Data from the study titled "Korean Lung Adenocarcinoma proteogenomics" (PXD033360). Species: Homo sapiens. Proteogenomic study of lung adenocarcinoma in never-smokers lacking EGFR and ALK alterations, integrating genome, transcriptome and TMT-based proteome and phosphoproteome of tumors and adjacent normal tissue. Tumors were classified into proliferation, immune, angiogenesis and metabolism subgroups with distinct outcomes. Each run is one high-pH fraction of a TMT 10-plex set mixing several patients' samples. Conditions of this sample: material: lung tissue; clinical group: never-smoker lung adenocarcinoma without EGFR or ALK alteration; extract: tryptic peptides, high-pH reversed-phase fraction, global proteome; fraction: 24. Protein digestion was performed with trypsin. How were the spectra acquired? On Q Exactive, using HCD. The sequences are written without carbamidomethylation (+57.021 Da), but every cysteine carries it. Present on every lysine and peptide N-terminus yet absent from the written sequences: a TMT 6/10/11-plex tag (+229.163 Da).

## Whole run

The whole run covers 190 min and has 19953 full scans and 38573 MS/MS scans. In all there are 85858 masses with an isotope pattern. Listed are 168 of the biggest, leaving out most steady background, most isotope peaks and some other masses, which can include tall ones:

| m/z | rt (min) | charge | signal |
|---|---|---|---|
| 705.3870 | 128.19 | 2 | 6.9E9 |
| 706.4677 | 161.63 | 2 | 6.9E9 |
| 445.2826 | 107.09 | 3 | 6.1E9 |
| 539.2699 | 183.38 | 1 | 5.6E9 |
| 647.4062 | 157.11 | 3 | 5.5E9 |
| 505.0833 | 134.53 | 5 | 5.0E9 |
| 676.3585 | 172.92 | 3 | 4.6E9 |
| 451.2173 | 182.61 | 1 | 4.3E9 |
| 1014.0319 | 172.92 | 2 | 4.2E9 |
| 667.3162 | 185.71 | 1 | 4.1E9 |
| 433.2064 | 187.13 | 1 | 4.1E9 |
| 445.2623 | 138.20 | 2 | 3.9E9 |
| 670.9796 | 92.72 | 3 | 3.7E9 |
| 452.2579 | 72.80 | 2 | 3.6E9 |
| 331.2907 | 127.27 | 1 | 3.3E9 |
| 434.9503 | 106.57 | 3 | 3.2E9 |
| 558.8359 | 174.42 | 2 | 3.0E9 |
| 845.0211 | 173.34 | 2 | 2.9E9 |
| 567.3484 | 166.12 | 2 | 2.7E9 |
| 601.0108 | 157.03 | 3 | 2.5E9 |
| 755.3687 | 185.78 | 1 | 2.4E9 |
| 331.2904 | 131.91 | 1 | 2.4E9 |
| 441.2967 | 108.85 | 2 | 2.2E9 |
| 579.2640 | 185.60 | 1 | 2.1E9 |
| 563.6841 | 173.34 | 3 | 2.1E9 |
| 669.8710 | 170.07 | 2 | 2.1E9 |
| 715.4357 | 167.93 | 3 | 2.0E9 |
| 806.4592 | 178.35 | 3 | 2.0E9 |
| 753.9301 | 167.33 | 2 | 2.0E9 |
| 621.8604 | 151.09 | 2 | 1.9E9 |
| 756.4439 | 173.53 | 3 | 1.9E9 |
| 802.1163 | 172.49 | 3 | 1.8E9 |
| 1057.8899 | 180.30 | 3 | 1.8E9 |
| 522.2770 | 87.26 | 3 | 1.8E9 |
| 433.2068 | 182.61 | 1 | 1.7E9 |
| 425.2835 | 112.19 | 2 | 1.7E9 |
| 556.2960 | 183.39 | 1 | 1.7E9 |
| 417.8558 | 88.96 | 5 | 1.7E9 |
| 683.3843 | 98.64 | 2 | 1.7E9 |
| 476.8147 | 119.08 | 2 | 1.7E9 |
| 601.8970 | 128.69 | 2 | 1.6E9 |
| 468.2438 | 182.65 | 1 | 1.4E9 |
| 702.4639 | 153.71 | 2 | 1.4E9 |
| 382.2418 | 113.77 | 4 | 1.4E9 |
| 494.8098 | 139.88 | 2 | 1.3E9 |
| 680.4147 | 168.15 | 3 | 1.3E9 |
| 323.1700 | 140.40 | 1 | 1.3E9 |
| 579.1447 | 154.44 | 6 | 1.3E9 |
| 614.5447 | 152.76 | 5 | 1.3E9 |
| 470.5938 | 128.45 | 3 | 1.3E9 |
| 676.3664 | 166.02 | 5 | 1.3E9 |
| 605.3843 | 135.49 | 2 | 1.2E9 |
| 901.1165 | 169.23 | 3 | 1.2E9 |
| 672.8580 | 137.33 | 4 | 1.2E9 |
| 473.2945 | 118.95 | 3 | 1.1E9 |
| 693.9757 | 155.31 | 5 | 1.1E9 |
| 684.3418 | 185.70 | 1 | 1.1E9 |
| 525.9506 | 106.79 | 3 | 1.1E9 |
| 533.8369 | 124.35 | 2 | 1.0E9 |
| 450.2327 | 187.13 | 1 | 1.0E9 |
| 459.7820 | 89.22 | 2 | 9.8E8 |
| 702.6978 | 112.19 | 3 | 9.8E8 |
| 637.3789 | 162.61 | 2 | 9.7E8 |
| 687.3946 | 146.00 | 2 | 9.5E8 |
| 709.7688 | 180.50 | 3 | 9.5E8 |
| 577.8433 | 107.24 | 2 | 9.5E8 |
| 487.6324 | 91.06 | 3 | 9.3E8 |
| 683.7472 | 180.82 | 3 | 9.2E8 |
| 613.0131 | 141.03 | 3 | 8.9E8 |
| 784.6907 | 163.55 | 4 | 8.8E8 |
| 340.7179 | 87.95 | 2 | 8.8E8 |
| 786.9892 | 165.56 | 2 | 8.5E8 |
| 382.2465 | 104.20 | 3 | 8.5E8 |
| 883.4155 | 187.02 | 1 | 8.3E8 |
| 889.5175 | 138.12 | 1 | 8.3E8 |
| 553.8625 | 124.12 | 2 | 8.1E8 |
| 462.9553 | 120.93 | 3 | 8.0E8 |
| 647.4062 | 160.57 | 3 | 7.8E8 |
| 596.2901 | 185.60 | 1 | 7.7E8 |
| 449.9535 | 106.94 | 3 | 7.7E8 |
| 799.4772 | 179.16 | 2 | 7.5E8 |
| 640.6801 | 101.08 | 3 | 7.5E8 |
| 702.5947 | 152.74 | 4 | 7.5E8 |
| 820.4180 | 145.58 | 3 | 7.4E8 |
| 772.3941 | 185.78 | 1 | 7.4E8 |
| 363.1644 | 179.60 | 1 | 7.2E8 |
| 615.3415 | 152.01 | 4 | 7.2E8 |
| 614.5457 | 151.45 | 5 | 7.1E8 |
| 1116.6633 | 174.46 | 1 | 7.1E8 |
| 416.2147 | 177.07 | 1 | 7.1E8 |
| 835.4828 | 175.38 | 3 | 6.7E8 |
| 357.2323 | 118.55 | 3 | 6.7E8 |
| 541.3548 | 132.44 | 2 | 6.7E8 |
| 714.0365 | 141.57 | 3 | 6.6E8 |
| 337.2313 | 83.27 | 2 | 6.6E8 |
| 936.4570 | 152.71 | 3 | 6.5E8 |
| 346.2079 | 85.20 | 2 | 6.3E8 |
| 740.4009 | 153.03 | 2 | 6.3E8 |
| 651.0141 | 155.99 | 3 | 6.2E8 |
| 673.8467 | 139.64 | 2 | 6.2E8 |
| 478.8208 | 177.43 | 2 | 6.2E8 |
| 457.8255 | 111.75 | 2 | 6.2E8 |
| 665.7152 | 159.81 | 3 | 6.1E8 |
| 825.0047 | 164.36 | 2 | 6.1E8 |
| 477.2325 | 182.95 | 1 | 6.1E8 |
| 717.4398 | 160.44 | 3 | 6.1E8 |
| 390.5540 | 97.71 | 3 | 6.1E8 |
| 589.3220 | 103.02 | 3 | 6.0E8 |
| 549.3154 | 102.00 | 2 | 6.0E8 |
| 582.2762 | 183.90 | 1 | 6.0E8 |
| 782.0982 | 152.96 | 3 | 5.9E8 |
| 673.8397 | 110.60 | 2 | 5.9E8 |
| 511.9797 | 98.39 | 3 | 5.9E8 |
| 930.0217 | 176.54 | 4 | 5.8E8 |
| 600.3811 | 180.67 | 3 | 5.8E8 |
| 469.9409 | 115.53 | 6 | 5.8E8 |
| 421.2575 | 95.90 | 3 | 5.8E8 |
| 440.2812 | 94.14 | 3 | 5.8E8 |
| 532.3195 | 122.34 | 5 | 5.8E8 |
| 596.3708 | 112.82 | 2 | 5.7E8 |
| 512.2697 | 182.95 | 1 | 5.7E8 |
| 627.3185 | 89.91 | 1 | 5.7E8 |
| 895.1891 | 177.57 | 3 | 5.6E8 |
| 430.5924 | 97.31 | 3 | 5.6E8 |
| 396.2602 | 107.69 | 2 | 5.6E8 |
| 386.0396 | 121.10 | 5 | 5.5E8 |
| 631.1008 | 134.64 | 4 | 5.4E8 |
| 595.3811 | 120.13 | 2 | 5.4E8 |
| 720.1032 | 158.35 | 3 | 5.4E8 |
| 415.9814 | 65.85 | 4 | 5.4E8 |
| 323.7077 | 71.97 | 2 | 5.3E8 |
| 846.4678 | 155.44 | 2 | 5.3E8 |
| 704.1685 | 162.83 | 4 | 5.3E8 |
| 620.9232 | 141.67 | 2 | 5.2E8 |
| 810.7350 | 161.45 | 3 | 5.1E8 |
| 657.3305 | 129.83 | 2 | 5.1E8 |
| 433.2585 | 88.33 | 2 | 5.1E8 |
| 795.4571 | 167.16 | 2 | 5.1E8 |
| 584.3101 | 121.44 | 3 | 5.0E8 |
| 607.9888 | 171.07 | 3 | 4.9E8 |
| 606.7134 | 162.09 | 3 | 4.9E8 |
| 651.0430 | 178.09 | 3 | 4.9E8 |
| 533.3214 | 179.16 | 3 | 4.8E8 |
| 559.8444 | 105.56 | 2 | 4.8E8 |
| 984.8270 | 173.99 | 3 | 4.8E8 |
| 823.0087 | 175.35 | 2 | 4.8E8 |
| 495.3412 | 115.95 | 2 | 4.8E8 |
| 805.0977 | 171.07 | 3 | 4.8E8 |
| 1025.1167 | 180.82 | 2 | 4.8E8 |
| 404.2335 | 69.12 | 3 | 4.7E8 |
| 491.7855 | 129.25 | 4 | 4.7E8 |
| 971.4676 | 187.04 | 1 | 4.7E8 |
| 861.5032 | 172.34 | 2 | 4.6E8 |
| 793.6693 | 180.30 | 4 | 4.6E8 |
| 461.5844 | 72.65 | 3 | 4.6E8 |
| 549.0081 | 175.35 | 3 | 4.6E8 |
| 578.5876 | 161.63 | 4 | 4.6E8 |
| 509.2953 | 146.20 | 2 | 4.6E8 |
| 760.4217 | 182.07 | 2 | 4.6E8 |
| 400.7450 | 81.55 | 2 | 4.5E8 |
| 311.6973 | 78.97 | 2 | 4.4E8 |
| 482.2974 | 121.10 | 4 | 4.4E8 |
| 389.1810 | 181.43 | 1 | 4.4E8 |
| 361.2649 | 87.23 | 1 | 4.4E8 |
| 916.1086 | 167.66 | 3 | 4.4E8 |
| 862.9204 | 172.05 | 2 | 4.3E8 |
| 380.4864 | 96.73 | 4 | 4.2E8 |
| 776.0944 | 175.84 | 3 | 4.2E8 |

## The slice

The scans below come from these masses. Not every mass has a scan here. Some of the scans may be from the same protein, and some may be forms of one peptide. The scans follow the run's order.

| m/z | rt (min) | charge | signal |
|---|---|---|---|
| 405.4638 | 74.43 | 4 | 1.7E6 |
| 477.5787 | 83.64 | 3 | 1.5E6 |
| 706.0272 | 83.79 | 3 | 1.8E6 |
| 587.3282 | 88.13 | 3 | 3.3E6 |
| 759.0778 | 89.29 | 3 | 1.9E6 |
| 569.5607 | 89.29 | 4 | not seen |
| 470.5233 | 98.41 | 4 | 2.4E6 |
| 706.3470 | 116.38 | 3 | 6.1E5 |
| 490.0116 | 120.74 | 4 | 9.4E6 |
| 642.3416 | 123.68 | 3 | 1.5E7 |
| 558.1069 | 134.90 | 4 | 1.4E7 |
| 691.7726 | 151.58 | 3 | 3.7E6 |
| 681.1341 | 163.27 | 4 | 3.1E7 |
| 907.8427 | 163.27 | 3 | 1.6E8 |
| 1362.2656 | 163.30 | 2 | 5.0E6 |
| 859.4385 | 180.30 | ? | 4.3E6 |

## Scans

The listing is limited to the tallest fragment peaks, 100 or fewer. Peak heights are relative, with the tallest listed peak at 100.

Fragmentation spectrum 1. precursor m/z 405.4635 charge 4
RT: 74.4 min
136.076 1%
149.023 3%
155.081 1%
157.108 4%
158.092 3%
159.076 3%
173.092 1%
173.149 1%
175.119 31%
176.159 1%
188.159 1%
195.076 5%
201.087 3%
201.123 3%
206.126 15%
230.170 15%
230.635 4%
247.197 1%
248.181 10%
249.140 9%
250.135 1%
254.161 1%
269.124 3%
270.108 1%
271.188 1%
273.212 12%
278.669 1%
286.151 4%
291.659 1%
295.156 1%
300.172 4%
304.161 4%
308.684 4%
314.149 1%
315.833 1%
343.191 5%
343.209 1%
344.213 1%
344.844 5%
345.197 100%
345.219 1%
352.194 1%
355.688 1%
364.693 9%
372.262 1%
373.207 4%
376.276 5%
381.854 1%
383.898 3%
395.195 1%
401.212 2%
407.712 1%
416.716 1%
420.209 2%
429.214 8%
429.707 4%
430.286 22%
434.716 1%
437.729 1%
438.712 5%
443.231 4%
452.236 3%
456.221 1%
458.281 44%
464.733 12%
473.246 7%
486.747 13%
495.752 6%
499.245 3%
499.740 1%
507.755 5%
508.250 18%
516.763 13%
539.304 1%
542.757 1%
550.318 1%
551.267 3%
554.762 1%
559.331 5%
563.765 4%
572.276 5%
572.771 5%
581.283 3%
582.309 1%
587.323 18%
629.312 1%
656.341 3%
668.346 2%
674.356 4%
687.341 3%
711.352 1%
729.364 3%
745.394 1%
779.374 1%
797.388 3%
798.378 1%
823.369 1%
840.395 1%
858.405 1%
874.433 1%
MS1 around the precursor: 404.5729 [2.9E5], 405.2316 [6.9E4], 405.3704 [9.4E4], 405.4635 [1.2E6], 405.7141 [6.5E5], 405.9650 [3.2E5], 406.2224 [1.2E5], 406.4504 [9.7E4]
Peak annotations: y1+ +R (175.12), y2+ +E (304.16), y3++ +R (230.64), y4++ +R (308.68), y4+++ (206.13), y5++ +E (373.21), y5+++ (249.14), y6++ +E (437.73), y7++ +A (473.25), y7+++ (315.83), y8++ +S (516.76), y8+++ (344.84), y9++ +E (581.28), b1+ +D (345.20), b2+ +L (458.28), b3+ +E (587.32), b4+ +S (674.36), b5+ +A (745.39), b6+ +E (874.43), y1-H2O+ (157.11), y1-NH3+ (158.09), y2-H2O+ (286.15), y3-NH3+ (443.23), y4-NH3++ (300.17), y5-NH3++ (364.69), y6-NH3++ (429.21), y7-NH3++ (464.73), y8-H2O++ (507.76), y8-NH3++ (508.25), y9-H2O++ (572.28), y9-NH3++ (572.77), y10-NH3++ (629.31), b4-H2O+ (656.34), a2+ (430.29), a3+ (559.33), p-NH3++++ (401.21), internal-SA (159.08), internal-AE-CO (173.09), internal-AE (201.09), tag ion (230.17)
Candidates, best first: {"DLESAEERRER": "99%"}
Protein: 26S proteasome non-ATPase regulatory subunit 3 (PSMD3, O43242)

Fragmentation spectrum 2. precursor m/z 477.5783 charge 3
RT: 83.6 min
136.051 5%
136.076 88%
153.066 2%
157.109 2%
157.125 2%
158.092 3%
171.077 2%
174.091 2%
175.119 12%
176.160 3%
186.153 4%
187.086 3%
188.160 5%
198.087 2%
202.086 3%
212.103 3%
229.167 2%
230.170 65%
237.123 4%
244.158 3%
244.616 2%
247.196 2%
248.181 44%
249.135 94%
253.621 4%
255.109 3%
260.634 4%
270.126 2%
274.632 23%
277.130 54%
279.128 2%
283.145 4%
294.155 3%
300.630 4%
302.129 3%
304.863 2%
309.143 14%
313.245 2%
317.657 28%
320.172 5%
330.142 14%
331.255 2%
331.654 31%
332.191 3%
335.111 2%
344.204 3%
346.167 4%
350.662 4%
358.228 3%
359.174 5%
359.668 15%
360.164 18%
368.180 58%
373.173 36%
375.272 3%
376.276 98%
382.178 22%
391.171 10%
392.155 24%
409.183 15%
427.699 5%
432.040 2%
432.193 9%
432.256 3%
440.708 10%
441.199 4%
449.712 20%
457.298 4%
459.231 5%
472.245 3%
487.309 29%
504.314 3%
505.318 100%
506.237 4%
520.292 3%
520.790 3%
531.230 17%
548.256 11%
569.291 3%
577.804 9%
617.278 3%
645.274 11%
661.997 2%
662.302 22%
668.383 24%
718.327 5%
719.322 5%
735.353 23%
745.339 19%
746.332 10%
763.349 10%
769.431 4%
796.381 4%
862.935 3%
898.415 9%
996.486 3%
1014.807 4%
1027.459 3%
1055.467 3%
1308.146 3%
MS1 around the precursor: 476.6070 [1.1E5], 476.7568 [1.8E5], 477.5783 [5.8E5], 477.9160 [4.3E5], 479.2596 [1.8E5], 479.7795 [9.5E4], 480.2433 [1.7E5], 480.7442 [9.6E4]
Peak annotations: y1+ +K (376.28), y2+ +E (505.32), y3+ +Y (668.38), b4+ (763.35), y2-H2O+ (487.31), y2-H2O++ (244.16), b3-NH3+ (617.28), b4-H2O+ (745.34), a4+ (735.35), imm(Y) (136.08), tag ion (230.17)
Candidates, best first: {"M(ox)QEEYEK": "80%", "something unlisted": "20%"}
Protein: Cilia- and flagella-associated protein 57 (CFAP57, Q96MR6), if the peptide is right

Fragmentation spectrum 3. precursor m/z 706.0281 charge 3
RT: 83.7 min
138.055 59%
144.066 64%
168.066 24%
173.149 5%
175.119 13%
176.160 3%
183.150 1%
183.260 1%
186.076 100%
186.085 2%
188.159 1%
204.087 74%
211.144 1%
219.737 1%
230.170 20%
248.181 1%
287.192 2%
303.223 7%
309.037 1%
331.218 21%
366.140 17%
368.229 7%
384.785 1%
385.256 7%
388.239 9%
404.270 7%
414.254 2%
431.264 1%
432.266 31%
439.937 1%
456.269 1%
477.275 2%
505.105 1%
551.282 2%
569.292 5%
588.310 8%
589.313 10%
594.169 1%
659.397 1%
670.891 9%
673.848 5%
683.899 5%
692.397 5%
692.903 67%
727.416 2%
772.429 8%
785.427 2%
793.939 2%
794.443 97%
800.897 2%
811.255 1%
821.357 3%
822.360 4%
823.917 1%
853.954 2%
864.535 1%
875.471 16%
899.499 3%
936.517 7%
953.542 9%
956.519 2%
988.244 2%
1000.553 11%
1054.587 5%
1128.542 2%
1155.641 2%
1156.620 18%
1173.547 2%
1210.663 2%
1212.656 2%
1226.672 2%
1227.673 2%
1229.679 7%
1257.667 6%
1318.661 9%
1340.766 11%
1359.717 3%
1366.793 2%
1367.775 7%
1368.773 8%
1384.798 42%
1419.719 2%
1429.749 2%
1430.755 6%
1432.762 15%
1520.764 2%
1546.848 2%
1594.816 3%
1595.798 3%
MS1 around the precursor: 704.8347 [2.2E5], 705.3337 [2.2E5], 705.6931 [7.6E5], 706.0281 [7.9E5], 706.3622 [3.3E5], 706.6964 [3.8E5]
Peak annotations: y1+ +R (175.12), y2+ +R (331.22), y3+ +T (432.27), b6+ (953.54), b7+ +T (1054.59), b8+ +R (1210.66), y3-H2O+ (414.25), b6-NH3+ (936.52), HexNAc fragment (138.06), HexNAc fragment (144.07), HexNAc-2H2O (168.07), HexNAc-H2O (186.08), HexNAc (204.09), HexHexNAc (366.14), Y0++ (692.90), Y1++ (794.44), Y0+ (1384.80), tag ion (230.17)
Candidates, best first: {"FLSYN(HexNAc2Hex2)VTRR at M+1": "90%"}
Protein: Protein O-glucosyltransferase 1 (POGLUT1, Q8NBL1)

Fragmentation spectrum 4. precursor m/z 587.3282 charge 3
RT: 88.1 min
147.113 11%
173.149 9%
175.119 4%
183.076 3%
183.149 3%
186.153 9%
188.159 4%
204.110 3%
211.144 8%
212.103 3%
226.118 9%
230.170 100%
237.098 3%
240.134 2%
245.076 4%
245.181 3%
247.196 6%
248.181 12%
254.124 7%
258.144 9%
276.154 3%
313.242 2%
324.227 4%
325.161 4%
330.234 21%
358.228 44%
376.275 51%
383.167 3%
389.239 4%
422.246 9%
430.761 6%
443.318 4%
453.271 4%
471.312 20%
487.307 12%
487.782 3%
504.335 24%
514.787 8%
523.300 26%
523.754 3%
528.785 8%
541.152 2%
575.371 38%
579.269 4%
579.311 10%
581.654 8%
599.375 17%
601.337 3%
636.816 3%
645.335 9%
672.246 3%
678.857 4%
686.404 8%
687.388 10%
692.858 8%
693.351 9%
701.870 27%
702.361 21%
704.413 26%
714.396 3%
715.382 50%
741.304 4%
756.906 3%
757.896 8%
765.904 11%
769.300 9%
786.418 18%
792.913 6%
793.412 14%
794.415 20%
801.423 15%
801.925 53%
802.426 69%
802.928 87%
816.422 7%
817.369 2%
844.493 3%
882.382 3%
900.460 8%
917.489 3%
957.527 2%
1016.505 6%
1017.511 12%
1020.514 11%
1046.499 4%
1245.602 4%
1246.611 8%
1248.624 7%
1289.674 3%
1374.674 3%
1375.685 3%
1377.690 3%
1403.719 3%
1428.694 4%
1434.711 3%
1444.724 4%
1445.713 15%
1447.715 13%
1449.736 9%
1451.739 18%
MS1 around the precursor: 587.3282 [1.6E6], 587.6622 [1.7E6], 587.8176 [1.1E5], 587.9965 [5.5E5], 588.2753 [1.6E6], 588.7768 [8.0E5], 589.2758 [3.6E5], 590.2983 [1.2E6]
Peak annotations: y1+ +K (376.28), y2+ +Q (504.34), y3+ +A (575.37), y4+ +E (704.41), y5++ +R (430.76), y6++ +N (487.78), y7++ +A (523.30), y9+ +DE (1289.67), y9++ (645.34), b1+ +Q (358.23), b2+ +L (471.31), b4+ +DE (715.38), b5+ +A (786.42), b6+ +N (900.46), b7++ +R (528.79), b10++ +EAQ (692.86), y2-NH3+ (487.31), y4-H2O+ (686.40), y4-NH3+ (687.39), y5-NH3++ (422.25), y6-NH3+ (957.53), y7-NH3++ (514.79), y8-NH3++ (579.31), y9-NH3++ (636.82), a1+ (330.23), a2+ (443.32), p-NH3+++ (581.65), tag ion (230.17)
Candidates, best first: {"QLDEANREAQK": "99%"}
Protein: GA-binding protein subunit beta-1 (GABPB1, Q06547)

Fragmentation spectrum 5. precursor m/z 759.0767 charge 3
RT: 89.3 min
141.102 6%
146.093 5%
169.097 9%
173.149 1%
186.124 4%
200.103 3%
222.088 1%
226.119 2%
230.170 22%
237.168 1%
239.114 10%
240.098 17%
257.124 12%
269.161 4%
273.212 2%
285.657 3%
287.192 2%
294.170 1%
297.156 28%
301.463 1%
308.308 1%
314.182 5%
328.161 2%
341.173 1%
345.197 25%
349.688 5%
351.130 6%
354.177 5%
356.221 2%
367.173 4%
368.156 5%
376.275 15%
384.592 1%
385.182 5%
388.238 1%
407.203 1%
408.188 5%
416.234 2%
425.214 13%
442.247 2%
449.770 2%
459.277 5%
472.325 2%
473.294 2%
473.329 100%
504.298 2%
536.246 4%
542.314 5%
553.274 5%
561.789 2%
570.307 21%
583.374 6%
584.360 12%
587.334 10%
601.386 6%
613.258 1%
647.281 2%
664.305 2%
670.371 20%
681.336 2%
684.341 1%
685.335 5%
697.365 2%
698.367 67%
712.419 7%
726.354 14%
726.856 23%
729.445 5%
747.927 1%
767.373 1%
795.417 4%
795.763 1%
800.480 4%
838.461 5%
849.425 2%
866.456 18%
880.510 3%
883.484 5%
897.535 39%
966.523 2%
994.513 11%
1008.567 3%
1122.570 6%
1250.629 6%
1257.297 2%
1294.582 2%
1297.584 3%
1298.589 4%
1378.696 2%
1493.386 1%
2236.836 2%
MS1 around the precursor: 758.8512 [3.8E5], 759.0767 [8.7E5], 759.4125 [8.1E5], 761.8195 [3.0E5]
Peak annotations: y1+ +K (376.28), y2+ +P (473.33), y2++ (237.17), y3+ +Q (601.39), y4+ +Q (729.45), y5+ +A (800.48), y6+ +P (897.54), b1+ +D (345.20), b2+ +P (442.25), b3+ +Q (570.31), b4+ +Q (698.37), b5+ +P (795.42), b6+ +A (866.46), b7+ +Q (994.51), b8+ +Q (1122.57), b9+ +Q (1250.63), b10+ +Q (1378.70), y3-H2O+ (583.37), y3-NH3+ (584.36), y4-NH3+ (712.42), y6-NH3+ (880.51), y7-NH3+ (1008.57), b4-NH3+ (681.34), b6-NH3+ (849.43), a3+ (542.31), a4+ (670.37), a6+ (838.46), a7+ (966.52), internal-PA-CO (141.10), internal-PA (169.10), internal-AQ (200.10), internal-PQ (226.12), internal-QQ (257.12), internal-QPA (297.16), internal-AQQ (328.16), internal-PQQ (354.18), internal-QQQ (385.18), internal-QQPA (425.21), internal-PAQQQ (553.27), tag ion (230.17)
Candidates, best first: {"DPQQPAQQQQPAQQPK": "99%"}
Protein: Cyclin-K (CCNK, O75909)

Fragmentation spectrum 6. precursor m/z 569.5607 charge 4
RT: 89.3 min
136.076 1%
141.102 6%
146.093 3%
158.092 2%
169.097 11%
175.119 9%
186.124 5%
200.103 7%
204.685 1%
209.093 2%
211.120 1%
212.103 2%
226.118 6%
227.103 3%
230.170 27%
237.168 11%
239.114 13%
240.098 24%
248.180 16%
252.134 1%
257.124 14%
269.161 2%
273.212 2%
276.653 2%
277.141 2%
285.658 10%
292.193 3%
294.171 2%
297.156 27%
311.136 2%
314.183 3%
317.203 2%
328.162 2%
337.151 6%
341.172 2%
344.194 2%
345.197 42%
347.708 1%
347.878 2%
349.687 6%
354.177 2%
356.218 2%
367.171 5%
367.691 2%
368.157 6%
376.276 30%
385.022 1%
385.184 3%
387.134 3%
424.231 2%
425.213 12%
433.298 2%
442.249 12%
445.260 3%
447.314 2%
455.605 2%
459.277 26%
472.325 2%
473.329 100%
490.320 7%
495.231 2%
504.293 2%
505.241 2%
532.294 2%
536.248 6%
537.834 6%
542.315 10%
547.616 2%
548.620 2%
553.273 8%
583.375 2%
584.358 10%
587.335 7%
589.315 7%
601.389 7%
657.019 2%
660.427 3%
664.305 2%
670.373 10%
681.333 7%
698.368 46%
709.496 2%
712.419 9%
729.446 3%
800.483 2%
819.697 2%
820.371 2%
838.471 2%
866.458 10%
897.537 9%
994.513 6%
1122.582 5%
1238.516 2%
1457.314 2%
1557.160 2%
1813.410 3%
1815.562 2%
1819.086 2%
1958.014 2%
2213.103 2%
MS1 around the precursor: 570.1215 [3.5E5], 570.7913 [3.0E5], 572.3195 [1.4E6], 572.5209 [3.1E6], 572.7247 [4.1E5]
Same neutral mass as scan 5, in a different charge state and at about the same time. Recurring here: scan 5's b8+, y1+, y2+, y2++, y3+, y4+, y5+ and y6+.
Peak annotations: y1+ +K (376.28), y2+ +P (473.33), y2++ (237.17), y3+ +Q (601.39), y4+ +Q (729.45), y5+ +A (800.48), y6+ +P (897.54), b1+ +D (345.20), b2+ +P (442.25), b4+ +QQ (698.37), b6+ +PA (866.46), b7+ +Q (994.51), b8+ +Q (1122.58), y3-H2O+ (583.38), y3-NH3+ (584.36), y4-NH3+ (712.42), a1+ (317.20), a3+ (542.32), a4+ (670.37), internal-PA-CO (141.10), internal-PA (169.10), internal-AQ (200.10), internal-PQ (226.12), internal-QQ (257.12), internal-QPA (297.16), internal-AQQ (328.16), internal-PQQ (354.18), internal-QQQ (385.18), internal-QQPA (425.21), internal-PAQQQ (553.27), internal-PAQQQQ (681.33), tag ion (230.17)
Candidates, best first: {"DPQQPAQQQQPAQQPK": "99%"}
Protein: Cyclin-K (CCNK, O75909)

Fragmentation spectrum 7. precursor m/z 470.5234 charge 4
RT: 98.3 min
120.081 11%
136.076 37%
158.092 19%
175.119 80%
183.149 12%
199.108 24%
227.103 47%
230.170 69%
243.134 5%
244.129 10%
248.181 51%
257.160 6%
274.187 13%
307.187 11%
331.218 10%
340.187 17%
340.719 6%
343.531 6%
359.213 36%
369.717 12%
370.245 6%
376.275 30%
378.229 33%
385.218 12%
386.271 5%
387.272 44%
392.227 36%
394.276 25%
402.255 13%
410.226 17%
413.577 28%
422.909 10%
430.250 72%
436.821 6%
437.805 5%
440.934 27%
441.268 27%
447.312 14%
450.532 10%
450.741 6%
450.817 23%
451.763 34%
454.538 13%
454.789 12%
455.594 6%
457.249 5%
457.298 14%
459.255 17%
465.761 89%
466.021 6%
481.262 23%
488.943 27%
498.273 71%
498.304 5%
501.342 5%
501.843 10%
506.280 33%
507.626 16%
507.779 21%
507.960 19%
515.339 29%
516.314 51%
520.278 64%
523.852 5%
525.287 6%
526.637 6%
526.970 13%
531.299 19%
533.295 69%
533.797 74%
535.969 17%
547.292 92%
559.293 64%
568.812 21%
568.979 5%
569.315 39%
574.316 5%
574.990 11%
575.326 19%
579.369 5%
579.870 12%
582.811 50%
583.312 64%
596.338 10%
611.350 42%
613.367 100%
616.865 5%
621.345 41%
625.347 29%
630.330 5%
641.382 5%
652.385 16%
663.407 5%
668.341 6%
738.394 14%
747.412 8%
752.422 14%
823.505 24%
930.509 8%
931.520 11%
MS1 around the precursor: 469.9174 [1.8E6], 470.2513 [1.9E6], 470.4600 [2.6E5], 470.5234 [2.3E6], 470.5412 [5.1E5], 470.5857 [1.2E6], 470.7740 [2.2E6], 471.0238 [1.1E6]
Peak annotations: y1+ +R (175.12), y2+ +V (274.19), y3+ +L (387.27), y4+ +E (516.31), y5+ +P (613.37), y5++ (307.19), y7+ +PL (823.51), y11+++ (440.93), y13+++ +AE (507.63), b1+ +E (359.21), b2+ +A (430.25), b3+ +E (559.29), b4+ +A (630.33), b6++ +NR (450.74), b8+++ +RP (385.22), b9+++ +L (422.91), b11+++ +PE (498.27), b12+++ +L (535.97), y1-NH3+ (158.09), y2-NH3+ (257.16), y3-NH3+ (370.25), y4-H2O+ (498.30), y5-NH3+ (596.34), y10-NH3++ (616.87), y11-NH3++ (652.39), y13-NH3++ (752.42), b7-NH3++ (520.28), b9-NH3++ (625.35), b11-NH3++ (738.39), a1+ (331.22), a2+ (402.26), a3+ (531.30), p-H2O++++ (466.02), internal-LPE (340.19), tag ion (230.17), y11+++ iso1 (441.27), y13+++ iso1 (507.96)
Candidates, best first: {"EAEANRRPLPELVR": "99%"}
Protein: Ubiquitin carboxyl-terminal hydrolase 13 (USP13, Q92995)

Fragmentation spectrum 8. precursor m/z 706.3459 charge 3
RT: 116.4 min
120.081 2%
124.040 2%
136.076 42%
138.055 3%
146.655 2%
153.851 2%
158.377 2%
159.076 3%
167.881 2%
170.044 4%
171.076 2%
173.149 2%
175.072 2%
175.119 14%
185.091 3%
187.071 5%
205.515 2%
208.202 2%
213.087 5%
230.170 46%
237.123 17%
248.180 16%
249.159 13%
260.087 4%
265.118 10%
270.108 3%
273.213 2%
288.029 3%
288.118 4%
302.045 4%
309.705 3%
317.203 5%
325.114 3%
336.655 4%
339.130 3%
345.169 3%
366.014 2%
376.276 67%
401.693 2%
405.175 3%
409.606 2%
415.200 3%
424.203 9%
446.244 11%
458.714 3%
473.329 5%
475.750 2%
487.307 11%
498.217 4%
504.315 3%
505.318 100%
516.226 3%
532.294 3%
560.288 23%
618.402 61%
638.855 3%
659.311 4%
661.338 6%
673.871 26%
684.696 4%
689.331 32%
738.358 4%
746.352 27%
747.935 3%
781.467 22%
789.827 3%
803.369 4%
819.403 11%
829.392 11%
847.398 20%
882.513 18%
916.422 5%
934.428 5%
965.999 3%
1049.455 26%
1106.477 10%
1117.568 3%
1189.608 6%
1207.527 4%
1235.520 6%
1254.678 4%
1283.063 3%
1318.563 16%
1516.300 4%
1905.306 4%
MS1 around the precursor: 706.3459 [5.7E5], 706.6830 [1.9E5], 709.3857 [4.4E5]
Peak annotations: y1+ +K (376.28), y2+ +E (505.32), y3+ +I (618.40), y3++ (309.71), y4+ +Y (781.47), y5+ +T (882.51), b1+ +S (317.20), b2+ +E (446.24), b3+ +N (560.29), b4+ +E (689.33), b5+ +G (746.35), b6+ +T (847.40), b7+ +S (934.43), b8+ +D (1049.46), b9+ +G (1106.48), b10+ +E (1235.52), y2-H2O+ (487.31), b6-H2O+ (829.39), b7-H2O+ (916.42), b11-H2O+ (1318.56), a3+ (532.29), a4+ (661.34), a6+ (819.40), a10+ (1207.53), internal-GT (159.08), internal-EG (187.07), internal-TY-CO (237.12), internal-SDG (260.09), internal-TY (265.12), internal-EGT-H2O (270.11), internal-EGT (288.12), imm(Y) (136.08), tag ion (230.17)
Candidates, best first: {"SENEGTSDGETYIEK": "99%"}
Protein: Kinesin-like protein KIF13A (KIF13A, Q9H1H9)

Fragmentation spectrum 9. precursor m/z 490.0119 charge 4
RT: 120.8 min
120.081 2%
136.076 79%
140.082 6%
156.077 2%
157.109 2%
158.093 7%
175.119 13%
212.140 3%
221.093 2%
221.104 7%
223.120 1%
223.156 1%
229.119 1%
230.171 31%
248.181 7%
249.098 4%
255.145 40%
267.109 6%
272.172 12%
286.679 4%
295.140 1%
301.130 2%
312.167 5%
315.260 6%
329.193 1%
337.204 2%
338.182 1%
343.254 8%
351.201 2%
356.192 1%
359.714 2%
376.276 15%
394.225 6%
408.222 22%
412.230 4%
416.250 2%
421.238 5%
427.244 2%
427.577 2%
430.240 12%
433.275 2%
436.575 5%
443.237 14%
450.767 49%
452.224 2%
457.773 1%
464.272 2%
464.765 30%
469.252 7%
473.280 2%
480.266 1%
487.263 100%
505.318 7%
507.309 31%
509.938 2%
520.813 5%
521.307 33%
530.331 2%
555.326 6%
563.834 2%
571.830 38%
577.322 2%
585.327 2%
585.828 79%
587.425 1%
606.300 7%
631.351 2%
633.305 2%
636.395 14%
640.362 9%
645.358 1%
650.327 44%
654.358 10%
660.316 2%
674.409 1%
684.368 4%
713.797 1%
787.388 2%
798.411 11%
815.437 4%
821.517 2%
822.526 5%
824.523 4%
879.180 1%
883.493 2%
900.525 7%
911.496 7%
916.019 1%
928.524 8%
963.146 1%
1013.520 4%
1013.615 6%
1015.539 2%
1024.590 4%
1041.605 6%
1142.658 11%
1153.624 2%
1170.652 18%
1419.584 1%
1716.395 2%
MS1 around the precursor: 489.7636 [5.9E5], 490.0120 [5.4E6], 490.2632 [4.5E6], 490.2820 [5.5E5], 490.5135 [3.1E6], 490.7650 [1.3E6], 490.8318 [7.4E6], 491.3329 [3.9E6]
Peak annotations: y1+ +R (175.12), y2+ +P (272.17), y4+ +GT (430.24), y5+ +G (487.26), y6+ +Y (650.33), y7+ +H (787.39), b1+ +W (416.25), b2++ +R (286.68), b3++ +E (351.20), b4+ +N (815.44), b4++ (408.22), b5+ +L (928.52), b5++ (464.77), b6+ +L (1041.61), b6++ (521.31), b7+ +E (1170.65), b7++ (585.83), b8++ +H (654.36), b8+++ (436.58), b10+++ +YG (509.94), y1-H2O+ (157.11), y1-NH3+ (158.09), y2-NH3+ (255.15), y3-NH3+ (356.19), y4-H2O+ (412.23), y5-H2O+ (469.25), y6-NH3+ (633.31), b2-NH3+ (555.33), b3-NH3+ (684.37), b4-NH3+ (798.41), b5-NH3+ (911.50), b7-NH3+ (1153.62), b8-H2O++ (645.36), a5+ (900.53), a6+ (1013.62), a7+ (1142.66), internal-YG (221.09), internal-EH-H2O (249.10), internal-EH (267.11), internal-HY (301.13), imm(Y) (136.08), tag ion (230.17)
Candidates, best first: {"WRENLLEHYGGTPR": "99%"}
Protein: Nidogen-2 (NID2, Q14112)

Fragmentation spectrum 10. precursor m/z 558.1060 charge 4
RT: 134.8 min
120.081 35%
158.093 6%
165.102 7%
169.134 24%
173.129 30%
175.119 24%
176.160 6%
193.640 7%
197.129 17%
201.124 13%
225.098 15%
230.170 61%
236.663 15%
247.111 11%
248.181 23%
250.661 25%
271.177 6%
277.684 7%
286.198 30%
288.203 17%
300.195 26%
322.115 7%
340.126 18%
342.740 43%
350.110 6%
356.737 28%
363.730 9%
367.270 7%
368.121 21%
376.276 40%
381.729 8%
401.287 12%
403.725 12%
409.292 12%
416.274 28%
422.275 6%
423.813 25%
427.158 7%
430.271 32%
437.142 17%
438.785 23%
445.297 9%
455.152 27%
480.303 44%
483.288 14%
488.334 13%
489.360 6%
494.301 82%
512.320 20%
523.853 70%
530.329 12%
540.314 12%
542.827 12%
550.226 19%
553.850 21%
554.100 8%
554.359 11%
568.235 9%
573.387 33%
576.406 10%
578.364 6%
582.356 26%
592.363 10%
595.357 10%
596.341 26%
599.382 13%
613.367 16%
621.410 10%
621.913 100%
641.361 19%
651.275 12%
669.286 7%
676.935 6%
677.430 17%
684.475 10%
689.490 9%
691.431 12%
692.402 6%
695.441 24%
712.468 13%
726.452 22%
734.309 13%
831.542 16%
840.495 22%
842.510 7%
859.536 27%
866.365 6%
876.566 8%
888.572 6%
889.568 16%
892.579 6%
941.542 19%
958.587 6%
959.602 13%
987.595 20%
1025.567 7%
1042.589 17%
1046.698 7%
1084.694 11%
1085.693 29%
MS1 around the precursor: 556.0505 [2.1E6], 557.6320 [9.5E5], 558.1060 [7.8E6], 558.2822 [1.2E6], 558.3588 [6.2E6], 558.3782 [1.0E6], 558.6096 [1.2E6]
Peak annotations: y1+ +K (376.28), y2++ +K (367.27), y3++ +L (423.81), y4++ +E (488.33), y5+ +A (1046.70), y5++ (523.85), y6++ +V (573.39), y7++ +P (621.91), b1++ +R (193.64), b2++ +N (250.66), b3+ +V (599.38), b3++ (300.20), b4+ +I (712.47), b4++ (356.74), b5+ +F (859.54), b5++ (430.27), b6+ +Q (987.60), b6++ (494.30), b7++ +P (542.83), b8++ +V (592.36), b10++ +AE (692.40), y8-H2O++ (676.94), y8-NH3++ (677.43), b2-NH3+ (483.29), b3-NH3+ (582.36), b4-NH3+ (695.44), b5-NH3+ (842.51), a4+ (684.48), a5+ (831.54), a6+ (959.60), p-NH3++++ (553.85), internal-PV-CO (169.13), internal-PV (197.13), imm(F) (120.08), tag ion (230.17), p-NH3++++ iso1 (554.10)
Candidates, best first: {"RNVIFQPVAELKK": "99%"}
Protein: ATP-dependent 6-phosphofructokinase, platelet type (PFKP, Q01813)

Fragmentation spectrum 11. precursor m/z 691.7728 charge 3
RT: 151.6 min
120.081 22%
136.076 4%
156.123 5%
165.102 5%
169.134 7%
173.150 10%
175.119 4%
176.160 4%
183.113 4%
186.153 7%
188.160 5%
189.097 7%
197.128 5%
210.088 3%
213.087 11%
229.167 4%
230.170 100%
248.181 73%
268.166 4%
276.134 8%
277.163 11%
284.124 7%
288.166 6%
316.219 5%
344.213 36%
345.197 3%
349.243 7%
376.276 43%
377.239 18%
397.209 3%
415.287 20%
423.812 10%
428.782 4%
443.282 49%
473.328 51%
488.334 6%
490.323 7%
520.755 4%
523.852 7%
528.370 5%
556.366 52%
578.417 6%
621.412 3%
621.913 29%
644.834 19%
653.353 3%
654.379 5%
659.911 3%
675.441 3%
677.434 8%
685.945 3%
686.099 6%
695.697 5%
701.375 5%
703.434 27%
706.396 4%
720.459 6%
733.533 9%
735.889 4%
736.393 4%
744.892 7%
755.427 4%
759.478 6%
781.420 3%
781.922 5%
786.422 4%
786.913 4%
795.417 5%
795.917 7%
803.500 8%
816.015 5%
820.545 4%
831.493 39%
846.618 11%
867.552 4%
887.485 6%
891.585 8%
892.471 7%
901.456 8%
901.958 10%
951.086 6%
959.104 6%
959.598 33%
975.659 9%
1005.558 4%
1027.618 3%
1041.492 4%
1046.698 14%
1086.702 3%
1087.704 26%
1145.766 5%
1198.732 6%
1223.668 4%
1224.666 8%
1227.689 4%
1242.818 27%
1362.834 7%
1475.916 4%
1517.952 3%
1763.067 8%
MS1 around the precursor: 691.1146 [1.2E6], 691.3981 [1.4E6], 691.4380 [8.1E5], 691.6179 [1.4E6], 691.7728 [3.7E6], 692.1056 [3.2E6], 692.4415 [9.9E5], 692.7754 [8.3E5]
Compared with scan 10, the neutral mass is about 156.10 Da lighter. Shared peaks include that scan's y1+, y3++, y4++, y5+, y5++ and y7++. Moved by the same mass: scan 10's b3+ to 443.28 (b2+ here), b4+ to 556.37 (b3+ here), b5+ to 703.43 (b4+ here), b6+ to 831.49 (b5+ here).
Peak annotations: y1+ +K (376.28), y2+ +K (733.53), y3+ +L (846.62), y3++ (423.81), y4+ +E (975.66), y4++ (488.33), y5+ +A (1046.70), y5++ (523.85), y6+ +V (1145.77), y7+ +P (1242.82), y7++ (621.91), y8++ +Q (685.95), y9+ +F (1517.95), y9++ (759.48), y10++ +I (816.02), b1+ +N (344.21), b2+ +V (443.28), b3+ +I (556.37), b4+ +F (703.43), b5+ +Q (831.49), b7+ +PV (1027.62), b9+ +AE (1227.69), y8-NH3++ (677.43), a1+ (316.22), a2+ (415.29), a3+ (528.37), a4+ (675.44), a5+ (803.50), p-NH3+++ (686.10), internal-PV-CO (169.13), internal-PV (197.13), internal-PVA (268.17), internal-FQ (276.13), internal-PVAE (397.21), internal-PVAELK (867.55), imm(F) (120.08), tag ion (230.17)
Candidates, best first: {"NVIFQPVAELKK": "99%"}
Protein: ATP-dependent 6-phosphofructokinase, platelet type (PFKP, Q01813)

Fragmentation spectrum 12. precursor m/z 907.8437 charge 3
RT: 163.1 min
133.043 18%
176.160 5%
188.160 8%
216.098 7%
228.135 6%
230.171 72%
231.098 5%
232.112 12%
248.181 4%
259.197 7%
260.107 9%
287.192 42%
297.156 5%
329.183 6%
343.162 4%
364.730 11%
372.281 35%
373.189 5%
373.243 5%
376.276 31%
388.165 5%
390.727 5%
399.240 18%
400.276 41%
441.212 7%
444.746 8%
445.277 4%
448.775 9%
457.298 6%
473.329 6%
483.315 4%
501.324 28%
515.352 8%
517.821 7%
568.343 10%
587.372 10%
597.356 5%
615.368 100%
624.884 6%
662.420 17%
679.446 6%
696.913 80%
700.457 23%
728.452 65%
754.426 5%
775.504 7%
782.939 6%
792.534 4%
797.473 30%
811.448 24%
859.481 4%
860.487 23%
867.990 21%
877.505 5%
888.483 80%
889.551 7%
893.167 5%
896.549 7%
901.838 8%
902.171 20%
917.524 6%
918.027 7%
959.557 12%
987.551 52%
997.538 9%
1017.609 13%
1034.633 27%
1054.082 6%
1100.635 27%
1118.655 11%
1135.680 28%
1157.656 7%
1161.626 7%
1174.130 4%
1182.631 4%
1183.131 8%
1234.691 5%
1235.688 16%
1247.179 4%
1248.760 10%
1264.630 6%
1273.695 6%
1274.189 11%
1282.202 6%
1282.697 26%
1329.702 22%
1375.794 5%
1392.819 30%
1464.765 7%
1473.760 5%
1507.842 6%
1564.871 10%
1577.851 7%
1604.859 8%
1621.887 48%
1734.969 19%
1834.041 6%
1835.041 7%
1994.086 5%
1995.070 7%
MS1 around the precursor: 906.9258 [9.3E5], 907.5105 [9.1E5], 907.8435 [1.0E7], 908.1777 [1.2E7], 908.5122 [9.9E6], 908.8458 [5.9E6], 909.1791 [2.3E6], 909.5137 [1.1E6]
Peak annotations: y1+ +K (376.28), y3+ +FR (679.45), y4+ +L (792.53), y7+ +GAN (1034.63), y7++ (517.82), y8+ +T (1135.68), y8++ (568.34), y9+ +L (1248.76), y9++ (624.88), y11+ +GS (1392.82), y11++ (696.91), y12+ +D (1507.84), y12++ (754.43), y13+ +G (1564.87), y13++ (782.94), y14+ +G (1621.89), y14++ (811.45), y15+ +I (1734.97), y15++ (867.99), y16+ +V (1834.04), y16++ (917.52), y17+ +C (1994.09), y17++ (997.54), y18++ +L (1054.08), y20++ +TN (1161.63), b1+ +G (287.19), b2+ +I (400.28), b3+ +T (501.32), b4+ +N (615.37), b5+ +L (728.45), b6+ +C (888.48), b7+ +V (987.55), b8+ +I (1100.64), b9+ +G (1157.66), b11+ +GD (1329.70), b13+ +GS (1473.76), y2-NH3+ (515.35), y3-NH3+ (662.42), y4-NH3+ (775.50), y5-NH3+ (889.55), y5-NH3++ (445.28), y7-NH3+ (1017.61), y8-NH3+ (1118.66), y11-NH3+ (1375.79), y14-NH3+ (1604.86), y15-NH3++ (859.48), b3-H2O+ (483.32), b4-H2O+ (597.36), a1+ (259.20), a2+ (372.28), a3+ (473.33), a4+ (587.37), a5+ (700.46), a6+ (860.49), a7+ (959.56), p-H2O+++ (901.84), p-NH3+++ (902.17), internal-TN (216.10), internal-NL (228.14), internal-CV-CO (232.11), internal-CV (260.11), internal-ITN (329.18), internal-IGGD (343.16), internal-LCV (373.19), internal-NLC (388.17), imm(C(cam)) (133.04), tag ion (230.17), y16++ iso1 (918.03), y16+ iso1 (1835.04)
Candidates, best first: {"GITNLCVIGGDGSLTGANLFRK": "99%"}
Protein: ATP-dependent 6-phosphofructokinase, platelet type (PFKP, Q01813)

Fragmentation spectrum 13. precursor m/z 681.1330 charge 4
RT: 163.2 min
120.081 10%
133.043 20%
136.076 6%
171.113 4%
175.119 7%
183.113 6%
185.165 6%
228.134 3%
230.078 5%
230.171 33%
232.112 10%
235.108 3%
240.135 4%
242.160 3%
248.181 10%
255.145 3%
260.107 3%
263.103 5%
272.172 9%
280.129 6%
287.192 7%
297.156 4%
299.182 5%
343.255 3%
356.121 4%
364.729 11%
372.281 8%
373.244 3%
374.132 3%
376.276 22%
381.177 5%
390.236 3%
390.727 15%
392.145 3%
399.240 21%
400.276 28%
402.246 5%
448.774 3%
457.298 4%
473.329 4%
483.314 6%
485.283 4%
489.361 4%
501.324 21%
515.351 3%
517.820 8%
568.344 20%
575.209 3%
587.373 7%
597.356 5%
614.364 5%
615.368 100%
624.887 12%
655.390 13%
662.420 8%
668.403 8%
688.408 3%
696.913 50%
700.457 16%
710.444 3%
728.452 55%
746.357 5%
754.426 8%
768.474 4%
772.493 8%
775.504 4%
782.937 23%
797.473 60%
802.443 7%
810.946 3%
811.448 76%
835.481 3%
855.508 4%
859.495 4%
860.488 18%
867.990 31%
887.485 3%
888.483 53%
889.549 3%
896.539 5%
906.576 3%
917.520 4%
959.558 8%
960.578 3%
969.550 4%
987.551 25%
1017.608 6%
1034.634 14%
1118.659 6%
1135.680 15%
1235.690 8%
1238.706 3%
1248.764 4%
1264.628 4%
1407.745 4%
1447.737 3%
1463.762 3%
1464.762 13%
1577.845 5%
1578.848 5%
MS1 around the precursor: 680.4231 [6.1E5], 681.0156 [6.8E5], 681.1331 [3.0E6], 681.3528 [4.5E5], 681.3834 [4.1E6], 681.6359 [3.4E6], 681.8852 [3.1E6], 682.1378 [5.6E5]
Same neutral mass as scan 12, at another charge and at about the same time. Recurring here: scan 12's y9+, y9++, y11++, y12++, y13++, y14++, y15++ and y16++.
Peak annotations: y1+ +K (376.28), y5+ (906.58), y7+ +GA (1034.63), y7++ (517.82), y8+ +T (1135.68), y8++ (568.34), y9+ +L (1248.76), y9++ (624.89), y10++ +S (668.40), y11++ +G (696.91), y12++ +D (754.43), y13++ +G (782.94), y14++ +G (811.45), y15++ +I (867.99), y16++ +V (917.52), b1+ +G (287.19), b2+ +I (400.28), b3+ +T (501.32), b4+ +N (615.37), b5+ +L (728.45), b6+ +C (888.48), b7+ +V (987.55), y2-NH3+ (515.35), y3-NH3+ (662.42), y4-NH3+ (775.50), y5-NH3+ (889.55), y6-NH3+ (960.58), y7-NH3+ (1017.61), y8-NH3+ (1118.66), y14-H2O++ (802.44), b3-H2O+ (483.31), b4-H2O+ (597.36), b5-H2O+ (710.44), a2+ (372.28), a3+ (473.33), a4+ (587.37), a5+ (700.46), a6+ (860.49), a7+ (959.56), internal-IG (171.11), internal-NL (228.13), internal-GGD (230.08), internal-CV-CO (232.11), internal-CV (260.11), imm(F) (120.08), imm(C(cam)) (133.04), tag ion (230.17)
Candidates, best first: {"GITNLCVIGGDGSLTGANLFRK": "99%"}
Protein: ATP-dependent 6-phosphofructokinase, platelet type (PFKP, Q01813)

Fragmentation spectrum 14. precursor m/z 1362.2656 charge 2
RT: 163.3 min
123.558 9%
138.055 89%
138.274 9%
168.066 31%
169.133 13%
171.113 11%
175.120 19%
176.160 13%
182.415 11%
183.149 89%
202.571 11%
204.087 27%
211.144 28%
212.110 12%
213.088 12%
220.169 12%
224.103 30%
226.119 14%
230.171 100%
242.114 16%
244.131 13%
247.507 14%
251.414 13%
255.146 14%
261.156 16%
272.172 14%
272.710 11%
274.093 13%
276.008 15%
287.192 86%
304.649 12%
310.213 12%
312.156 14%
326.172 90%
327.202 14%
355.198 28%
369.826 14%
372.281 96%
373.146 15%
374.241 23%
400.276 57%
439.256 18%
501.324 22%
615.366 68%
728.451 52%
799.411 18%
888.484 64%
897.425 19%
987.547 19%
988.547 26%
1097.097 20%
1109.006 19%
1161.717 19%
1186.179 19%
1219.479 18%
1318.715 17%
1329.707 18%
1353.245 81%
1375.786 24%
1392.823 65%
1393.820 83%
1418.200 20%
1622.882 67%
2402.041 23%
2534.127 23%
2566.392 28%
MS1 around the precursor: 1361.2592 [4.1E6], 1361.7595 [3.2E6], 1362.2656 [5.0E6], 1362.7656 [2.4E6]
Peak annotations: y11+ (1392.82), b1+ +G (287.19), b2+ +I (400.28), b3+ +T (501.32), b4+ +N (615.37), b5+ +L (728.45), b6+ +C (888.48), b7+ +V (987.55), b11+ (1329.71), y11-NH3+ (1375.79), a2+ (372.28), internal-VIGG (327.20), tag ion (230.17), b7+ iso1 (988.55), y11+ iso1 (1393.82)
Candidates, best first: {"GITNLCVIGGDGSLTGANLFRK at M+2": "90%"}
Protein: ATP-dependent 6-phosphofructokinase, platelet type (PFKP, Q01813)

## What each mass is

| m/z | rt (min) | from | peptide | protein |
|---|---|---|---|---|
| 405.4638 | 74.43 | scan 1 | DLESAEERRER | PSMD3 |
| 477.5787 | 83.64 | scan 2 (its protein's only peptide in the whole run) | M(ox)QEEYEK (uncertain) | CFAP57, if the peptide is right (rests on one peptide) |
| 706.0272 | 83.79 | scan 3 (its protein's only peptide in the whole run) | FLSYN(HexNAc2Hex2)VTRR at M+1 | POGLUT1 (rests on one peptide) |
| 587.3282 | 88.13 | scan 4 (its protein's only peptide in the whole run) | QLDEANREAQK | GABPB1 (rests on one peptide) |
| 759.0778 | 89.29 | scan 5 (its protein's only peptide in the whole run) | DPQQPAQQQQPAQQPK | CCNK (rests on one peptide) |
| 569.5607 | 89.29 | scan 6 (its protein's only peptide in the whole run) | DPQQPAQQQQPAQQPK | CCNK (rests on one peptide) |
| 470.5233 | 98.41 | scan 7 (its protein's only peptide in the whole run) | EAEANRRPLPELVR | USP13 (rests on one peptide) |
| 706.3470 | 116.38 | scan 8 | SENEGTSDGETYIEK | KIF13A |
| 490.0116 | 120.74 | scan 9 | WRENLLEHYGGTPR | NID2 |
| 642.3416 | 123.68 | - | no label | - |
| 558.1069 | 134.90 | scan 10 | RNVIFQPVAELKK | PFKP |
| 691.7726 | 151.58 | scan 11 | NVIFQPVAELKK | PFKP |
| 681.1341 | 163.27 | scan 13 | GITNLCVIGGDGSLTGANLFRK | PFKP |
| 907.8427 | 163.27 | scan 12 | GITNLCVIGGDGSLTGANLFRK | PFKP |
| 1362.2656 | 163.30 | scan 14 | GITNLCVIGGDGSLTGANLFRK at M+2 | PFKP |
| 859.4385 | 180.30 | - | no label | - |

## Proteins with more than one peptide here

- Scans 10, 11, 12, 13 and 14: 3 peptides of ATP-dependent 6-phosphofructokinase, platelet type (PFKP, Q01813). These scans cover residues 118-139 and 725-737 of its 784 residues.